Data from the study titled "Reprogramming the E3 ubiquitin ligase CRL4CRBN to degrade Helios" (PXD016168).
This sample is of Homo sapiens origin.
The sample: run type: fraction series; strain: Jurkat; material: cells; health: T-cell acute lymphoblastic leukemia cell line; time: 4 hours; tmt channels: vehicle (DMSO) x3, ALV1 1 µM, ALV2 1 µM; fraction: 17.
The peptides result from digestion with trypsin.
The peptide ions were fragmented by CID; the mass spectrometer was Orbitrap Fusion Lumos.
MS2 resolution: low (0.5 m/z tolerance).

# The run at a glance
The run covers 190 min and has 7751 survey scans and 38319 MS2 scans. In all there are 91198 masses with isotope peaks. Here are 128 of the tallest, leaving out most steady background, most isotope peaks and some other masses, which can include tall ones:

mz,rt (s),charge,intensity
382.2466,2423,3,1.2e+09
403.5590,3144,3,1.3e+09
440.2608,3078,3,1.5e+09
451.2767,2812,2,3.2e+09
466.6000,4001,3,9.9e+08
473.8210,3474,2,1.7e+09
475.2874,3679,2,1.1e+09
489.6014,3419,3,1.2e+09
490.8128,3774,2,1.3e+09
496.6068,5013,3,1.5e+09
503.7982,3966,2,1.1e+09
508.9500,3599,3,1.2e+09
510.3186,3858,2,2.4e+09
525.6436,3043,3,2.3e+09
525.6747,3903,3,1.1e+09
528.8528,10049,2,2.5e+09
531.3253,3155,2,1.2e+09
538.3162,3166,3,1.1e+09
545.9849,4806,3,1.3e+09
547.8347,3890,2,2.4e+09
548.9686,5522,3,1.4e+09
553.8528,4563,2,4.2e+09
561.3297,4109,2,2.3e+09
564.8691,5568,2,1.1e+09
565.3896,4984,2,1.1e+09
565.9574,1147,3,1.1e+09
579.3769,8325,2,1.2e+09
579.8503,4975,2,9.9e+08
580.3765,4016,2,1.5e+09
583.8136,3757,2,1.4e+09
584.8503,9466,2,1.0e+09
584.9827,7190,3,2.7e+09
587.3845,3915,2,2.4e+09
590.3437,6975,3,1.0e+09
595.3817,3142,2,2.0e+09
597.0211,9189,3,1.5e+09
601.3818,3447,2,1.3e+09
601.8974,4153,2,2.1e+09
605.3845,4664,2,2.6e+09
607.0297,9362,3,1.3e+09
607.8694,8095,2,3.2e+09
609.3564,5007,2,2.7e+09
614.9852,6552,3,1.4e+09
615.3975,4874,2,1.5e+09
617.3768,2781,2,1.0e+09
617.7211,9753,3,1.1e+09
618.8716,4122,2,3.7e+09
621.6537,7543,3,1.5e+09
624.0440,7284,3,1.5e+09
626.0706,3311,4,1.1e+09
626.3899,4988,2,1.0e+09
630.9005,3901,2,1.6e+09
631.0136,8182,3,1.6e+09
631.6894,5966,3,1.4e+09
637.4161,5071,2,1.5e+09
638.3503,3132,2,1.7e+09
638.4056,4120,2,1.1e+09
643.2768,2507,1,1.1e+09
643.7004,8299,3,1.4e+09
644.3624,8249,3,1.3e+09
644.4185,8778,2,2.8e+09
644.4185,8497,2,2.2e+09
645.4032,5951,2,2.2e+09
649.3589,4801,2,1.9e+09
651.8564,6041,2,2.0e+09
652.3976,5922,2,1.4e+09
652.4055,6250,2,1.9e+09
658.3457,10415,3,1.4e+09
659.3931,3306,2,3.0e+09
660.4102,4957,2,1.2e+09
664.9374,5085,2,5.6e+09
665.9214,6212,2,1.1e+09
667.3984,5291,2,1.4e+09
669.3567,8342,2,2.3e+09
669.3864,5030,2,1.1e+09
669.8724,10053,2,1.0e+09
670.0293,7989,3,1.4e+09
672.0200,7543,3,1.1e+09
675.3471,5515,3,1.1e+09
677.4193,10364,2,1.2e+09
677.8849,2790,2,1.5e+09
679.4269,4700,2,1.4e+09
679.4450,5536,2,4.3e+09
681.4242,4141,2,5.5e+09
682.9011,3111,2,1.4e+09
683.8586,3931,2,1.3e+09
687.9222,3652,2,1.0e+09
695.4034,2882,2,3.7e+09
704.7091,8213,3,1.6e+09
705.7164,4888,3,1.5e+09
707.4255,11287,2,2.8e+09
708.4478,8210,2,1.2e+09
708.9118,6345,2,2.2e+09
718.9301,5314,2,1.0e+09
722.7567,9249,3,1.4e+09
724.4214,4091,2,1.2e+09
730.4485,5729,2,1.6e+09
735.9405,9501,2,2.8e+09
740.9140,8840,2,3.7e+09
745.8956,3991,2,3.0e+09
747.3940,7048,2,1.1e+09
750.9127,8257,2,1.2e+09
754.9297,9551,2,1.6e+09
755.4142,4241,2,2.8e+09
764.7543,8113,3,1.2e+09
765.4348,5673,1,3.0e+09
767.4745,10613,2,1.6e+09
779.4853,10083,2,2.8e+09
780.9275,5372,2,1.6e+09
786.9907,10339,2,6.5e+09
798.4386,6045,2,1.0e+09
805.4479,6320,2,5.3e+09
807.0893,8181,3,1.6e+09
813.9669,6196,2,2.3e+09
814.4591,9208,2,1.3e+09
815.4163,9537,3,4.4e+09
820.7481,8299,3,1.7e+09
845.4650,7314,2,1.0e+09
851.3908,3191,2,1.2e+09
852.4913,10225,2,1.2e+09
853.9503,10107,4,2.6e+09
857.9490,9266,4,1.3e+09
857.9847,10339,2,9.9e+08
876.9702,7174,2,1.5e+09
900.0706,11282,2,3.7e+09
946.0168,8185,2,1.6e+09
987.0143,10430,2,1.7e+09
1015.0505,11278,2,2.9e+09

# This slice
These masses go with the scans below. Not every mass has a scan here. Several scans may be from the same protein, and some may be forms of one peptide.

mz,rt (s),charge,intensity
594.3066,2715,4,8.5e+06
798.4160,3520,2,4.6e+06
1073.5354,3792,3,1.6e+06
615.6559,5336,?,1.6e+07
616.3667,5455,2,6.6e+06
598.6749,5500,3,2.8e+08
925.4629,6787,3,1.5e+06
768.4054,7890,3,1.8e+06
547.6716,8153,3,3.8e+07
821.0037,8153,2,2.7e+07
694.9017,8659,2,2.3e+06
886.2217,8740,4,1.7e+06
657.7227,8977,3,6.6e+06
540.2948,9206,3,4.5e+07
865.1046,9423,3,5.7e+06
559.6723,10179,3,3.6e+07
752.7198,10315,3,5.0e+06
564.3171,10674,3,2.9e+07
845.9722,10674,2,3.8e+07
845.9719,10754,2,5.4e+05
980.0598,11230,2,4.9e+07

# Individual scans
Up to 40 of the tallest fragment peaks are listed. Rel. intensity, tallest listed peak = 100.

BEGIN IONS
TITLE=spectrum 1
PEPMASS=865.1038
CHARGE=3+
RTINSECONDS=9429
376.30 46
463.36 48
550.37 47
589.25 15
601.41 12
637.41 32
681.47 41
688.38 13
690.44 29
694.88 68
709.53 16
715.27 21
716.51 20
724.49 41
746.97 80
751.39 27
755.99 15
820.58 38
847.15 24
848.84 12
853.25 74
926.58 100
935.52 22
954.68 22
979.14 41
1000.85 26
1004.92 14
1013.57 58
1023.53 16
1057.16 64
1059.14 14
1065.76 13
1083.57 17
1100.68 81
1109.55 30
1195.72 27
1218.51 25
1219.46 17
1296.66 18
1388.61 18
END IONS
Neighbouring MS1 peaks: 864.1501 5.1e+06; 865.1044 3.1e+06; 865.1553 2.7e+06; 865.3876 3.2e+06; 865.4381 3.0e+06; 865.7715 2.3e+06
Putative peptide: (tmt)-GLEYAEMTATTLETESSSSK(tmt)
Confidence in the match: near certain
Alternative assignments: none close
Marked peaks: 376.30 [y1] | 463.36 [y2] | 550.37 [y3] | 637.41 [y4] | 690.44 [b11-18^2] | 724.49 [y5] | 746.97 [b12-18^2] | 755.99 [b12^2] | 820.58 [b13^2] | 926.58 [b15-18^2] | 935.52 [b15^2] | 954.68 [y7] | 979.14 [b16^2] | 1013.57 [b17-18^2] | 1023.53 [b7] | 1057.16 [b18-18^2] | 1083.57 [y8] | 1100.68 [b19-18^2] | 1109.55 [b19^2] | 1195.72 [b9] | 1296.66 [b10]

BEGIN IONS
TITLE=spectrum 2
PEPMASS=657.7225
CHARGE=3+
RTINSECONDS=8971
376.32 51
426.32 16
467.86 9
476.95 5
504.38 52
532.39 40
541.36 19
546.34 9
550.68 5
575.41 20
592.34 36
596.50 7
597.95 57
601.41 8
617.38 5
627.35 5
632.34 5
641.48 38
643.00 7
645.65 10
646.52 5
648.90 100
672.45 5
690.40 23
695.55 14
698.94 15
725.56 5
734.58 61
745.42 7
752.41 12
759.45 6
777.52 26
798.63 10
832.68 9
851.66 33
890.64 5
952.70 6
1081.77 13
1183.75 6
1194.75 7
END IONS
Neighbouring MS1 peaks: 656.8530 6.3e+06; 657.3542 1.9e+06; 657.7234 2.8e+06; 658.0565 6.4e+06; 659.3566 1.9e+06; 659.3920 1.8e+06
Putative peptide: (tmt)-PVGLVGVTELSDAQK(tmt)
Confidence in the match: near certain
Alternative assignments: none close
Marked peaks: 376.32 [y1] | 426.32 [b2] | 467.86 [b8-18^2] | 476.95 [b8^2] | 504.38 [y2] | 532.39 [b9-18^2] | 541.36 [b9^2] | 575.41 [y3] | 596.50 [b4] | 597.95 [b10^2] | 601.41 [y9-18^2] | 632.34 [b11-18^2] | 641.48 [b11^2] | 672.45 [y4-18] | 690.40 [y4] | 695.55 [b5] | 698.94 [b12^2] | 725.56 [b13-18^2] | 734.58 [b13^2] | 745.42 [y12^2] | 752.41 [b6] | 759.45 [y5-18] | 777.52 [y5] | 798.63 [b14^2] | 851.66 [b7] | 890.64 [y6] | 952.70 [b8] | 1081.77 [b9] | 1194.75 [b10]

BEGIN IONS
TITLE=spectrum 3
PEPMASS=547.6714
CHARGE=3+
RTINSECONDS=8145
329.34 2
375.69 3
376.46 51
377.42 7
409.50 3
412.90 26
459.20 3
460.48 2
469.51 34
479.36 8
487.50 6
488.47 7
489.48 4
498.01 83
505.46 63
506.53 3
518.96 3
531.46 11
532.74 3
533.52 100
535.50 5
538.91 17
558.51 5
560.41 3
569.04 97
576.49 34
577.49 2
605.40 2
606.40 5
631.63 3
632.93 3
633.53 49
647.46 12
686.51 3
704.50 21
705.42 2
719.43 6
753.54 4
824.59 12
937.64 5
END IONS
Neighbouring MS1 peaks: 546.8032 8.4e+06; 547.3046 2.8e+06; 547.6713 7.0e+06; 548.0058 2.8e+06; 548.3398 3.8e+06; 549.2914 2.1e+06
Putative peptide: (tmt)-VPEVVALGAAEK(tmt)
Confidence in the match: near certain
Alternative assignments: none close
Marked peaks: 329.34 [b1] | 376.46 [y1] | 377.42 [y1+i] | 409.50 [y6^2] | 412.90 [b6^2] | 469.51 [b7^2] | 498.01 [b8^2] | 505.46 [y2] | 506.53 [y2+i] | 533.52 [b9^2] | 558.51 [y3-18] | 569.04 [b10^2] | 576.49 [y3] | 577.49 [y3+i] | 633.53 [b11^2] | 647.46 [y4] | 686.51 [y5-18] | 704.50 [y5] | 705.42 [y5+i] | 753.54 [b5] | 824.59 [b6] | 937.64 [b7]

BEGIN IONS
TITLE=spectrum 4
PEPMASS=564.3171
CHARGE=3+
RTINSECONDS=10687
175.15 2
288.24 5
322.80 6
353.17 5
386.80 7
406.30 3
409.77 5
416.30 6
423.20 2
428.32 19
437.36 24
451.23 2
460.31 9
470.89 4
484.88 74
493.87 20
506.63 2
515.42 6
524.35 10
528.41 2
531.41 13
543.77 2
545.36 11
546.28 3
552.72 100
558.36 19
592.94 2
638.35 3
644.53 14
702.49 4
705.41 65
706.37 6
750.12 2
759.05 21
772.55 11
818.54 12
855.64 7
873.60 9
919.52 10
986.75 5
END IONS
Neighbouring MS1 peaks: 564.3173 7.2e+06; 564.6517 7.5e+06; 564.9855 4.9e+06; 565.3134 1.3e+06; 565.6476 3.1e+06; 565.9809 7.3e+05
Putative peptide: (tmt)-TSILQTLC(cam)EQLR
Confidence in the match: near certain
Alternative assignments: none close
Marked peaks: 175.15 [y1] | 288.24 [y2] | 353.17 [y5^2] | 409.77 [y6^2] | 416.30 [y3] | 428.32 [b6-18^2] | 437.36 [b6^2] | 460.31 [y7^2] | 484.88 [b7-18^2] | 493.87 [b7^2] | 515.42 [y8-18^2] | 524.35 [y8^2] | 528.41 [y4-17] | 531.41 [b3] | 545.36 [y4] | 546.28 [y4+i] | 558.36 [parent-18^3] | 638.35 [b9^2] | 644.53 [b4] | 702.49 [b10^2] | 705.41 [y5] | 706.37 [y5+i] | 750.12 [b11-18^2] | 759.05 [b11^2] | 772.55 [b5] | 818.54 [y6] | 855.64 [b6-18] | 873.60 [b6] | 919.52 [y7] | 986.75 [b7]

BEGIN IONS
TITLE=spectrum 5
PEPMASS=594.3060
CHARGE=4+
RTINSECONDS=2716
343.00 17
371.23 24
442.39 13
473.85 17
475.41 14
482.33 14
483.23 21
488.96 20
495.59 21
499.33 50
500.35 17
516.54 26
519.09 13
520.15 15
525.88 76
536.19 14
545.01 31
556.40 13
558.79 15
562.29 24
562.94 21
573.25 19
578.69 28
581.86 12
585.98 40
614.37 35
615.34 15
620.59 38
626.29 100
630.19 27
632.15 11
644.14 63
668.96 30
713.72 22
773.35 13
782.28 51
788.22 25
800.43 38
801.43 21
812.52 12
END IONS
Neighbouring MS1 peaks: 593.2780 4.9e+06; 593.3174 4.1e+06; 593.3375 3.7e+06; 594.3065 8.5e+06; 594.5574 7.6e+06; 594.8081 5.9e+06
Putative peptide: (tmt)-LVNQQHSLHC(cam)QWDQPVR
Confidence in the match: near certain
Alternative assignments: none close
Marked peaks: 371.23 [y3] | 442.39 [b2] | 475.41 [b6^2] | 482.33 [y4-17] | 499.33 [y4] | 500.35 [y4+i] | 519.09 [b7^2] | 525.88 [b11^3] | 545.01 [y8^2] | 556.40 [b3] | 614.37 [y5] | 615.34 [y5+i] | 626.29 [b13^3] | 644.14 [b9^2] | 668.96 [b14^3] | 713.72 [y11^2] | 782.28 [y12^2] | 788.22 [b11^2] | 800.43 [y6] | 801.43 [y6+i] | 812.52 [b5]

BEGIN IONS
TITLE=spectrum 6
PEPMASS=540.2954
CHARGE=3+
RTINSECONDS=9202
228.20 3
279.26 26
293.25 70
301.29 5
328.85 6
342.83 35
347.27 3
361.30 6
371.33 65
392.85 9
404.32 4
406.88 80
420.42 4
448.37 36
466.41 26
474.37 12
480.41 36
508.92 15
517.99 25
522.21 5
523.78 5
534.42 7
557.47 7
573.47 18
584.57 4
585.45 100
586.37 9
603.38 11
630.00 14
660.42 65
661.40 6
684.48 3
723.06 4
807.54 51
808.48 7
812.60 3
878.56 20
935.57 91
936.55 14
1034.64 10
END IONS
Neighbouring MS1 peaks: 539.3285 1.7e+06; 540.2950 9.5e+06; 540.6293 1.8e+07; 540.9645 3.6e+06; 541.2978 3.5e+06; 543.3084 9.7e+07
Putative peptide: (tmt)-AFHVGAFGELWR
Confidence in the match: near certain
Alternative assignments: none close
Marked peaks: 293.25 [b3^2] | 301.29 [b1] | 342.83 [b4^2] | 361.30 [y2] | 371.33 [b5^2] | 404.32 [y6^2] | 406.88 [b6^2] | 420.42 [a2] | 448.37 [b2] | 474.37 [y3] | 480.41 [b7^2] | 508.92 [b8^2 or y9-18^2] | 517.99 [y9^2] | 534.42 [parent-18^3] | 557.47 [a3] | 573.47 [b9^2] | 585.45 [b3] | 603.38 [y4] | 630.00 [b10^2] | 660.42 [y5] | 661.40 [y5+i] | 684.48 [b4] | 723.06 [b11^2] | 807.54 [y6] | 808.48 [y6+i] | 812.60 [b6] | 878.56 [y7] | 935.57 [y8] | 936.55 [y8+i] | 1034.64 [y9]

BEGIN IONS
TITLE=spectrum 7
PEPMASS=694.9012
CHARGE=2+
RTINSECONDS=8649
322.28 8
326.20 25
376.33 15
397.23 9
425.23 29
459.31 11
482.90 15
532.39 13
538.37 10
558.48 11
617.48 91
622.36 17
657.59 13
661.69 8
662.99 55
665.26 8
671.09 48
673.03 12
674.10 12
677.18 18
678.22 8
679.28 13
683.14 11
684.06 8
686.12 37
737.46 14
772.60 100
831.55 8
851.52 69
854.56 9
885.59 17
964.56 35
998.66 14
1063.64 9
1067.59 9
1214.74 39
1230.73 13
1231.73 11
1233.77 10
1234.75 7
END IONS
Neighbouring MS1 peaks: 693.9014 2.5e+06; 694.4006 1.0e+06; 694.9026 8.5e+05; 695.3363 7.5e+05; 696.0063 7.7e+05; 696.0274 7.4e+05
Putative peptide: (tmt)-SQLVDLLTDR
Confidence in the match: near certain
Alternative assignments: none close
Marked peaks: 558.48 [b3] | 617.48 [y5] | 657.59 [b4] | 686.12 [parent-18^2] | 772.60 [b5] | 831.55 [y7] | 885.59 [b6] | 998.66 [b7] | 1214.74 [b9]

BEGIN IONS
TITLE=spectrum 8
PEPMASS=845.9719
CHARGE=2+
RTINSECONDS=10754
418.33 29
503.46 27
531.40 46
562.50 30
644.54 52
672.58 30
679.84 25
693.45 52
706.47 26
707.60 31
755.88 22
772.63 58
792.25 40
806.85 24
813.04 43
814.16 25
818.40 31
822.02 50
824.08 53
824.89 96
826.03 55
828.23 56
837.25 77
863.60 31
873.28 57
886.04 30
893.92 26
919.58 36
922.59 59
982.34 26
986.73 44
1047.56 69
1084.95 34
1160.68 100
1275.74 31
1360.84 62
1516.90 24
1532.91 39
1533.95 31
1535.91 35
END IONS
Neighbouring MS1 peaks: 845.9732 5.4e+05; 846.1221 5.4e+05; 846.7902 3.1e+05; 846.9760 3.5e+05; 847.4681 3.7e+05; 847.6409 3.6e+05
Same neutral mass as scan 4, in a different charge state. The peaks in common include that scan's b3, b4, b5, b7, y6 and y7.
Putative peptide: (tmt)-TSILQTLC(cam)EQLR
Confidence in the match: near certain
Alternative assignments: none close
Marked peaks: 418.33 [b2] | 503.46 [a3] | 531.40 [b3] | 644.54 [b4] | 772.63 [b5] | 818.40 [y6] | 837.25 [parent-18^2] | 919.58 [y7] | 986.73 [b7] | 1047.56 [y8] | 1160.68 [y9] | 1275.74 [b9] | 1360.84 [y11] | 1516.90 [b11]

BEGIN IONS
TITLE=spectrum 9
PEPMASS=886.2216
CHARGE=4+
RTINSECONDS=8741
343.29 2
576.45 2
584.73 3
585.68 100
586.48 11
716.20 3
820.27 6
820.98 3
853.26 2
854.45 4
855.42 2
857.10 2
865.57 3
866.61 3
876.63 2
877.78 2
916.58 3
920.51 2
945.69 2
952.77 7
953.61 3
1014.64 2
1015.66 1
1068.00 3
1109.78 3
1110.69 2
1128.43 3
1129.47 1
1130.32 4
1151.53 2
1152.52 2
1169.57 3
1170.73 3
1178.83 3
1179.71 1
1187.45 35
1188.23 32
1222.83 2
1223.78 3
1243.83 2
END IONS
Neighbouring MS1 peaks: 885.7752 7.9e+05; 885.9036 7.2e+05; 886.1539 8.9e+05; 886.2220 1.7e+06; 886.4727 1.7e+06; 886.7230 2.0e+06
Putative peptide: (tmt)-IPEQSVLLLHAC(triox)AHNPTGVDPRPEQWK(tmt)
Confidence in the match: long shot
Alternative assignments: none close
Marked peaks: 343.29 [b1] | 716.20 [b11^2] | 865.57 [b6-18] | 866.61 [b6-17] | 916.58 [y5] | 952.77 [b15^2] | 1109.78 [b8] | 1110.69 [b8+i] | 1187.45 [b20^2] | 1222.83 [b9]

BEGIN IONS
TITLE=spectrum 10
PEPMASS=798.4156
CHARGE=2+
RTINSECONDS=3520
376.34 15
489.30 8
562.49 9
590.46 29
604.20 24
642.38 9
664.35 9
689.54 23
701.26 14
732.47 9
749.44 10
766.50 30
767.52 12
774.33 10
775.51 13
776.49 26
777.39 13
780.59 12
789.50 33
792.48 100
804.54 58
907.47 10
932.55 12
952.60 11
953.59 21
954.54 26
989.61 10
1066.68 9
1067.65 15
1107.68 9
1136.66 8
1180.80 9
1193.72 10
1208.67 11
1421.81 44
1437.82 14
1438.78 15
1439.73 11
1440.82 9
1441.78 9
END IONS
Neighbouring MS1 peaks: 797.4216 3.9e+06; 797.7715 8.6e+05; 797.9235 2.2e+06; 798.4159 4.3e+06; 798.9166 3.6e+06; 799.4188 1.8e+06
Putative peptide: (tmt)-GTTTVDGAGFGIDR
Confidence in the match: near certain
Alternative assignments: none close
Marked peaks: 489.30 [b3] | 562.49 [a4] | 590.46 [b4] | 664.35 [y6] | 689.54 [b5] | 775.51 [y8-17] | 776.49 [a6] | 789.50 [parent-18^2] | 792.48 [y8] | 804.54 [b6] | 907.47 [y9] | 932.55 [b8] | 989.61 [b9] | 1107.68 [y11] | 1136.66 [b10] | 1193.72 [b11] | 1208.67 [y12] | 1421.81 [b13]

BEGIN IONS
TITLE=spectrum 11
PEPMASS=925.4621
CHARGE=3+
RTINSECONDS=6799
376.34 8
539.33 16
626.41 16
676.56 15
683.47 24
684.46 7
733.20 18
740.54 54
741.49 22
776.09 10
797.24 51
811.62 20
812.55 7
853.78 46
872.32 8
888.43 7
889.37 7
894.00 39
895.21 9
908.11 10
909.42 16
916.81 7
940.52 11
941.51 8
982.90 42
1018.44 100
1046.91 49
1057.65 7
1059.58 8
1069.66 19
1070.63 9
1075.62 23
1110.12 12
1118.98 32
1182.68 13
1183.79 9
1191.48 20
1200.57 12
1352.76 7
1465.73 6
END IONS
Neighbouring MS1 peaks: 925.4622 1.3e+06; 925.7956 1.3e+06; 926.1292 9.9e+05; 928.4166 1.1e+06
Putative peptide: (tmt)-HYSNEDTFQLQIEEAGGSYK(tmt)
Confidence in the match: near certain
Alternative assignments: none close
Marked peaks: 376.34 [y1] | 539.33 [y2] | 626.41 [y3] | 676.56 [b9^2] | 683.47 [y4] | 684.46 [y4+i] | 733.20 [b10^2] | 740.54 [y5] | 741.49 [y5+i] | 797.24 [b11^2] | 811.62 [y6] | 812.55 [y6+i] | 853.78 [b12^2] | 909.42 [b13-18^2 or b13-17^2] | 940.52 [y7] | 982.90 [b14^2] | 1018.44 [b15^2] | 1046.91 [b16^2] | 1059.58 [b7-17] | 1069.66 [y8] | 1070.63 [y8+i] | 1118.98 [b18^2] | 1182.68 [y9] | 1183.79 [y9+i]

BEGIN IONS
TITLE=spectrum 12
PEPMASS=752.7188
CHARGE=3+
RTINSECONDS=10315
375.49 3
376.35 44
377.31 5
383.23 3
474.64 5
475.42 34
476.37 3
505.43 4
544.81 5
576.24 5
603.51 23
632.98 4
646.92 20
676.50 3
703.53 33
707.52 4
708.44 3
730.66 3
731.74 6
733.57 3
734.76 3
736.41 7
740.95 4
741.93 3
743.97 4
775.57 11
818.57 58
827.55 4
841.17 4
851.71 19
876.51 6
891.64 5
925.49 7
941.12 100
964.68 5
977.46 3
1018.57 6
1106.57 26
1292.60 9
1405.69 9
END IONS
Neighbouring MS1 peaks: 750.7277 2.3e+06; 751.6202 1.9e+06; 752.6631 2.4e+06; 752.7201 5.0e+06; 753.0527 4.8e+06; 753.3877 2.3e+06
Putative peptide: (tmt)-SEDDEATEWITFQVK(tmt)
Confidence in the match: near certain
Alternative assignments: none close
Marked peaks: 376.35 [y1] | 377.31 [y1+i] | 475.42 [y2] | 476.37 [y2+i] | 544.81 [b8-18^2] | 603.51 [y3] | 646.92 [b9^2] | 676.50 [b4] | 703.53 [b10^2] | 733.57 [y4-17] | 818.57 [b12-18^2] | 827.55 [b12^2] | 851.71 [y5] | 876.51 [b6] | 891.64 [b13^2] | 941.12 [b14^2] | 964.68 [y6] | 977.46 [b7] | 1106.57 [b8] | 1292.60 [b9] | 1405.69 [b10]

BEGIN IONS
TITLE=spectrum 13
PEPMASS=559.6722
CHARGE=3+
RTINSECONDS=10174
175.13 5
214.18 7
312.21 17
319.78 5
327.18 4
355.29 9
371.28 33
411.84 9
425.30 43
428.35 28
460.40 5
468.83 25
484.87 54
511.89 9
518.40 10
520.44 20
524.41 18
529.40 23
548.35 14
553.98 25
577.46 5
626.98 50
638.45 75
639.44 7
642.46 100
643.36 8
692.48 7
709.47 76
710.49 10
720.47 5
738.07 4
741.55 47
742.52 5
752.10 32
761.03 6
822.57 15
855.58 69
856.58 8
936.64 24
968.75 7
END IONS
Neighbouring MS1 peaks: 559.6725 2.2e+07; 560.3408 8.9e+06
Putative peptide: (tmt)-DIALVNLANVLHR
Confidence in the match: near certain
Alternative assignments: none close
Marked peaks: 175.13 [y1] | 312.21 [y2] | 319.78 [y5^2] | 355.29 [y6^2] | 371.28 [b5^2] | 411.84 [y7^2] | 425.30 [y3] | 428.35 [b6^2] | 468.83 [y8^2] | 484.87 [b7^2] | 518.40 [y9^2] | 520.44 [b8^2] | 524.41 [y4] | 529.40 [b3] | 553.98 [parent-18^3] | 577.46 [b9^2] | 626.98 [b10^2] | 638.45 [y5] | 639.44 [y5+i] | 642.46 [b4] | 643.36 [b4+i] | 692.48 [y6-17] | 709.47 [y6] | 710.49 [y6+i] | 741.55 [b5] | 742.52 [b5+i] | 752.10 [b12^2] | 822.57 [y7] | 855.58 [b6] | 856.58 [b6+i] | 936.64 [y8] | 968.75 [b7]

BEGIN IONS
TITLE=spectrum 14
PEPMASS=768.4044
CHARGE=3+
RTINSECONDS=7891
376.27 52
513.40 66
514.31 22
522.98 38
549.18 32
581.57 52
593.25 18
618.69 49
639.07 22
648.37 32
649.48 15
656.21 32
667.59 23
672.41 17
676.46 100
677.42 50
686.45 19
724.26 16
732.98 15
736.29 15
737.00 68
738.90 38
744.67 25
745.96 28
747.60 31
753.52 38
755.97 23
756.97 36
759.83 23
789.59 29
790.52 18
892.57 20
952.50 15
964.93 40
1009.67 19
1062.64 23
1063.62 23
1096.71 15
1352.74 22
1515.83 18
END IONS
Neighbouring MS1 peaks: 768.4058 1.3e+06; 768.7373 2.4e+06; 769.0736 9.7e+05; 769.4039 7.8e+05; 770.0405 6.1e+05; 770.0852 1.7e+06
Putative peptide: (tmt)-TFAVDETS(fo)VSGYIYHK(tmt)
Confidence in the match: toss-up
Alternative assignments: (tmt)-TFAVDETSVS(fo)GYIYHK(tmt) - long shot; (tmt)-TFAVDET(fo)SVSGYIYHK(tmt) - long shot
These differ only in where the modification sits.
Marked peaks for the leading candidate: 376.27 [y1] | 513.40 [y2] | 514.31 [y2+i] | 639.07 [b10-18^2] | 648.37 [b4] | 649.48 [b4+i] | 656.21 [y9^2] | 667.59 [b11-18^2] | 676.46 [y3] | 677.42 [y3+i] | 789.59 [y4] | 790.52 [y4+i] | 892.57 [b6] | 952.50 [y5] | 964.93 [b15^2] | 1009.67 [y6] | 1096.71 [y7]

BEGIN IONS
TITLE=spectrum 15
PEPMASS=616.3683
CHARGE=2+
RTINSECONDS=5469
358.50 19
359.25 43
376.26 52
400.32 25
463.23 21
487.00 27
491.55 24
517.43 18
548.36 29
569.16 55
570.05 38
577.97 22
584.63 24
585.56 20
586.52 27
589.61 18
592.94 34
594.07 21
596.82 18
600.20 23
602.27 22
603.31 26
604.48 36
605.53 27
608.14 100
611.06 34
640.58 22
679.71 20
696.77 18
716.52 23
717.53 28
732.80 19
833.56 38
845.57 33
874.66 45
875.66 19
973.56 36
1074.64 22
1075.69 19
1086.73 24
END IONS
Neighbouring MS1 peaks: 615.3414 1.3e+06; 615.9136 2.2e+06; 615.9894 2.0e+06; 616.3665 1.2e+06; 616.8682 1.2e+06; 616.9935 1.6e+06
Putative peptide: none found

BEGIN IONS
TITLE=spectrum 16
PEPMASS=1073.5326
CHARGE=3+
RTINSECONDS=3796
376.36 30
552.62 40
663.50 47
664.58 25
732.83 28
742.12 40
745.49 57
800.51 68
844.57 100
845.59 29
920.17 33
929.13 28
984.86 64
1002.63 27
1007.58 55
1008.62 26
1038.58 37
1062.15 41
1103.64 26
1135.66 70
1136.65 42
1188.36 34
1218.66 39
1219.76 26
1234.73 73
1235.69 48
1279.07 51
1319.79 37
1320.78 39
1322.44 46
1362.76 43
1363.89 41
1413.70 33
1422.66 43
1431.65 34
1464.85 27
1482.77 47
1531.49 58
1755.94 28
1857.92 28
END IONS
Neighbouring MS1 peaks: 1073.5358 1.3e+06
Putative peptide: (tmt)-QATTNVYQVQTGSEYTDTSN(deam)HSSLK(tmt)
Confidence in the match: very likely
Alternative assignments: none close
Marked peaks: 376.36 [y1] | 552.62 [y8^2] | 663.50 [y4] | 664.58 [y4+i] | 742.12 [y11^2] | 745.49 [b5] | 800.51 [y5] | 844.57 [b6] | 845.59 [b6+i] | 929.13 [y15^2] | 1002.63 [y7] | 1007.58 [b7] | 1008.62 [b7+i] | 1103.64 [y8] | 1135.66 [b8] | 1136.65 [b8+i] | 1188.36 [y19^2] | 1218.66 [y9] | 1219.76 [y9+i] | 1234.73 [b9] | 1235.69 [b9+i] | 1279.07 [b21^2] | 1319.79 [y10] | 1322.44 [b22^2] | 1362.76 [b10] | 1363.89 [b10+i] | 1431.65 [y24^2] | 1464.85 [y11-18] | 1482.77 [y11] | 1755.94 [y14]

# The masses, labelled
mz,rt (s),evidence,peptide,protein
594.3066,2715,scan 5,(tmt)-LVNQQHSLHC(cam)QWDQPVR,TTC17
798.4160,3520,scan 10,(tmt)-GTTTVDGAGFGIDR,SUGP1
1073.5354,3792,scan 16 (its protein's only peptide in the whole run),(tmt)-QATTNVYQVQTGSEYTDTSN(deam)HSSLK(tmt),GIT2 (rests on one peptide)
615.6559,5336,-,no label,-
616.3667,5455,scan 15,no label,-
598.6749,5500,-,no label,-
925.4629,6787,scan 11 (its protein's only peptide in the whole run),(tmt)-HYSNEDTFQLQIEEAGGSYK(tmt),GRHL1 (rests on one peptide)
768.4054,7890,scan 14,(tmt)-TFAVDETS(fo)VSGYIYHK(tmt) (site uncertain),UPF1
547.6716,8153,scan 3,(tmt)-VPEVVALGAAEK(tmt),TNIP1
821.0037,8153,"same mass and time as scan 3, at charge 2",(tmt)-VPEVVALGAAEK(tmt),TNIP1
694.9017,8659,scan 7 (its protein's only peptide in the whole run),(tmt)-SQLVDLLTDR,STAG3 (rests on one peptide)
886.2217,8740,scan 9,(tmt)-IPEQSVLLLHAC(triox)AHNPTGVDPRPEQWK(tmt) (only a guess),"GOT2, if the peptide is right"
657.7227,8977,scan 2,(tmt)-PVGLVGVTELSDAQK(tmt),SUGP1
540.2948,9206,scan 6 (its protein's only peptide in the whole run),(tmt)-AFHVGAFGELWR,SNAPC3 (rests on one peptide)
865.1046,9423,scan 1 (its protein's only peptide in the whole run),(tmt)-GLEYAEMTATTLETESSSSK(tmt),NBEA (rests on one peptide)
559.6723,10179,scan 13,(tmt)-DIALVNLANVLHR,TTC17
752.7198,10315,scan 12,(tmt)-SEDDEATEWITFQVK(tmt),TTC17
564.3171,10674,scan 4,(tmt)-TSILQTLC(cam)EQLR,TNIP1
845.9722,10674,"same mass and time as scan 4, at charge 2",(tmt)-TSILQTLC(cam)EQLR,TNIP1
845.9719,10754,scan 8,(tmt)-TSILQTLC(cam)EQLR,TNIP1
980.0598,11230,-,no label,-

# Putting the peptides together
- Scans 2 and 10: 2 peptides of SURP and G-patch domain-containing protein 1 (SUGP1, Q8IWZ8). These scans cover residues 428-442 and 595-608 of its 645 residues.
- Scans 3, 4 and 8: 2 peptides of TNFAIP3-interacting protein 1 (TNIP1, Q15025). These scans cover residues 205-216 and 290-301 of its 636 residues.
- Scans 5, 12 and 13: 3 peptides of Tetratricopeptide repeat protein 17 (TTC17, Q96AE7). These scans cover residues 262-274, 414-430 and 829-843 of its 1141 residues.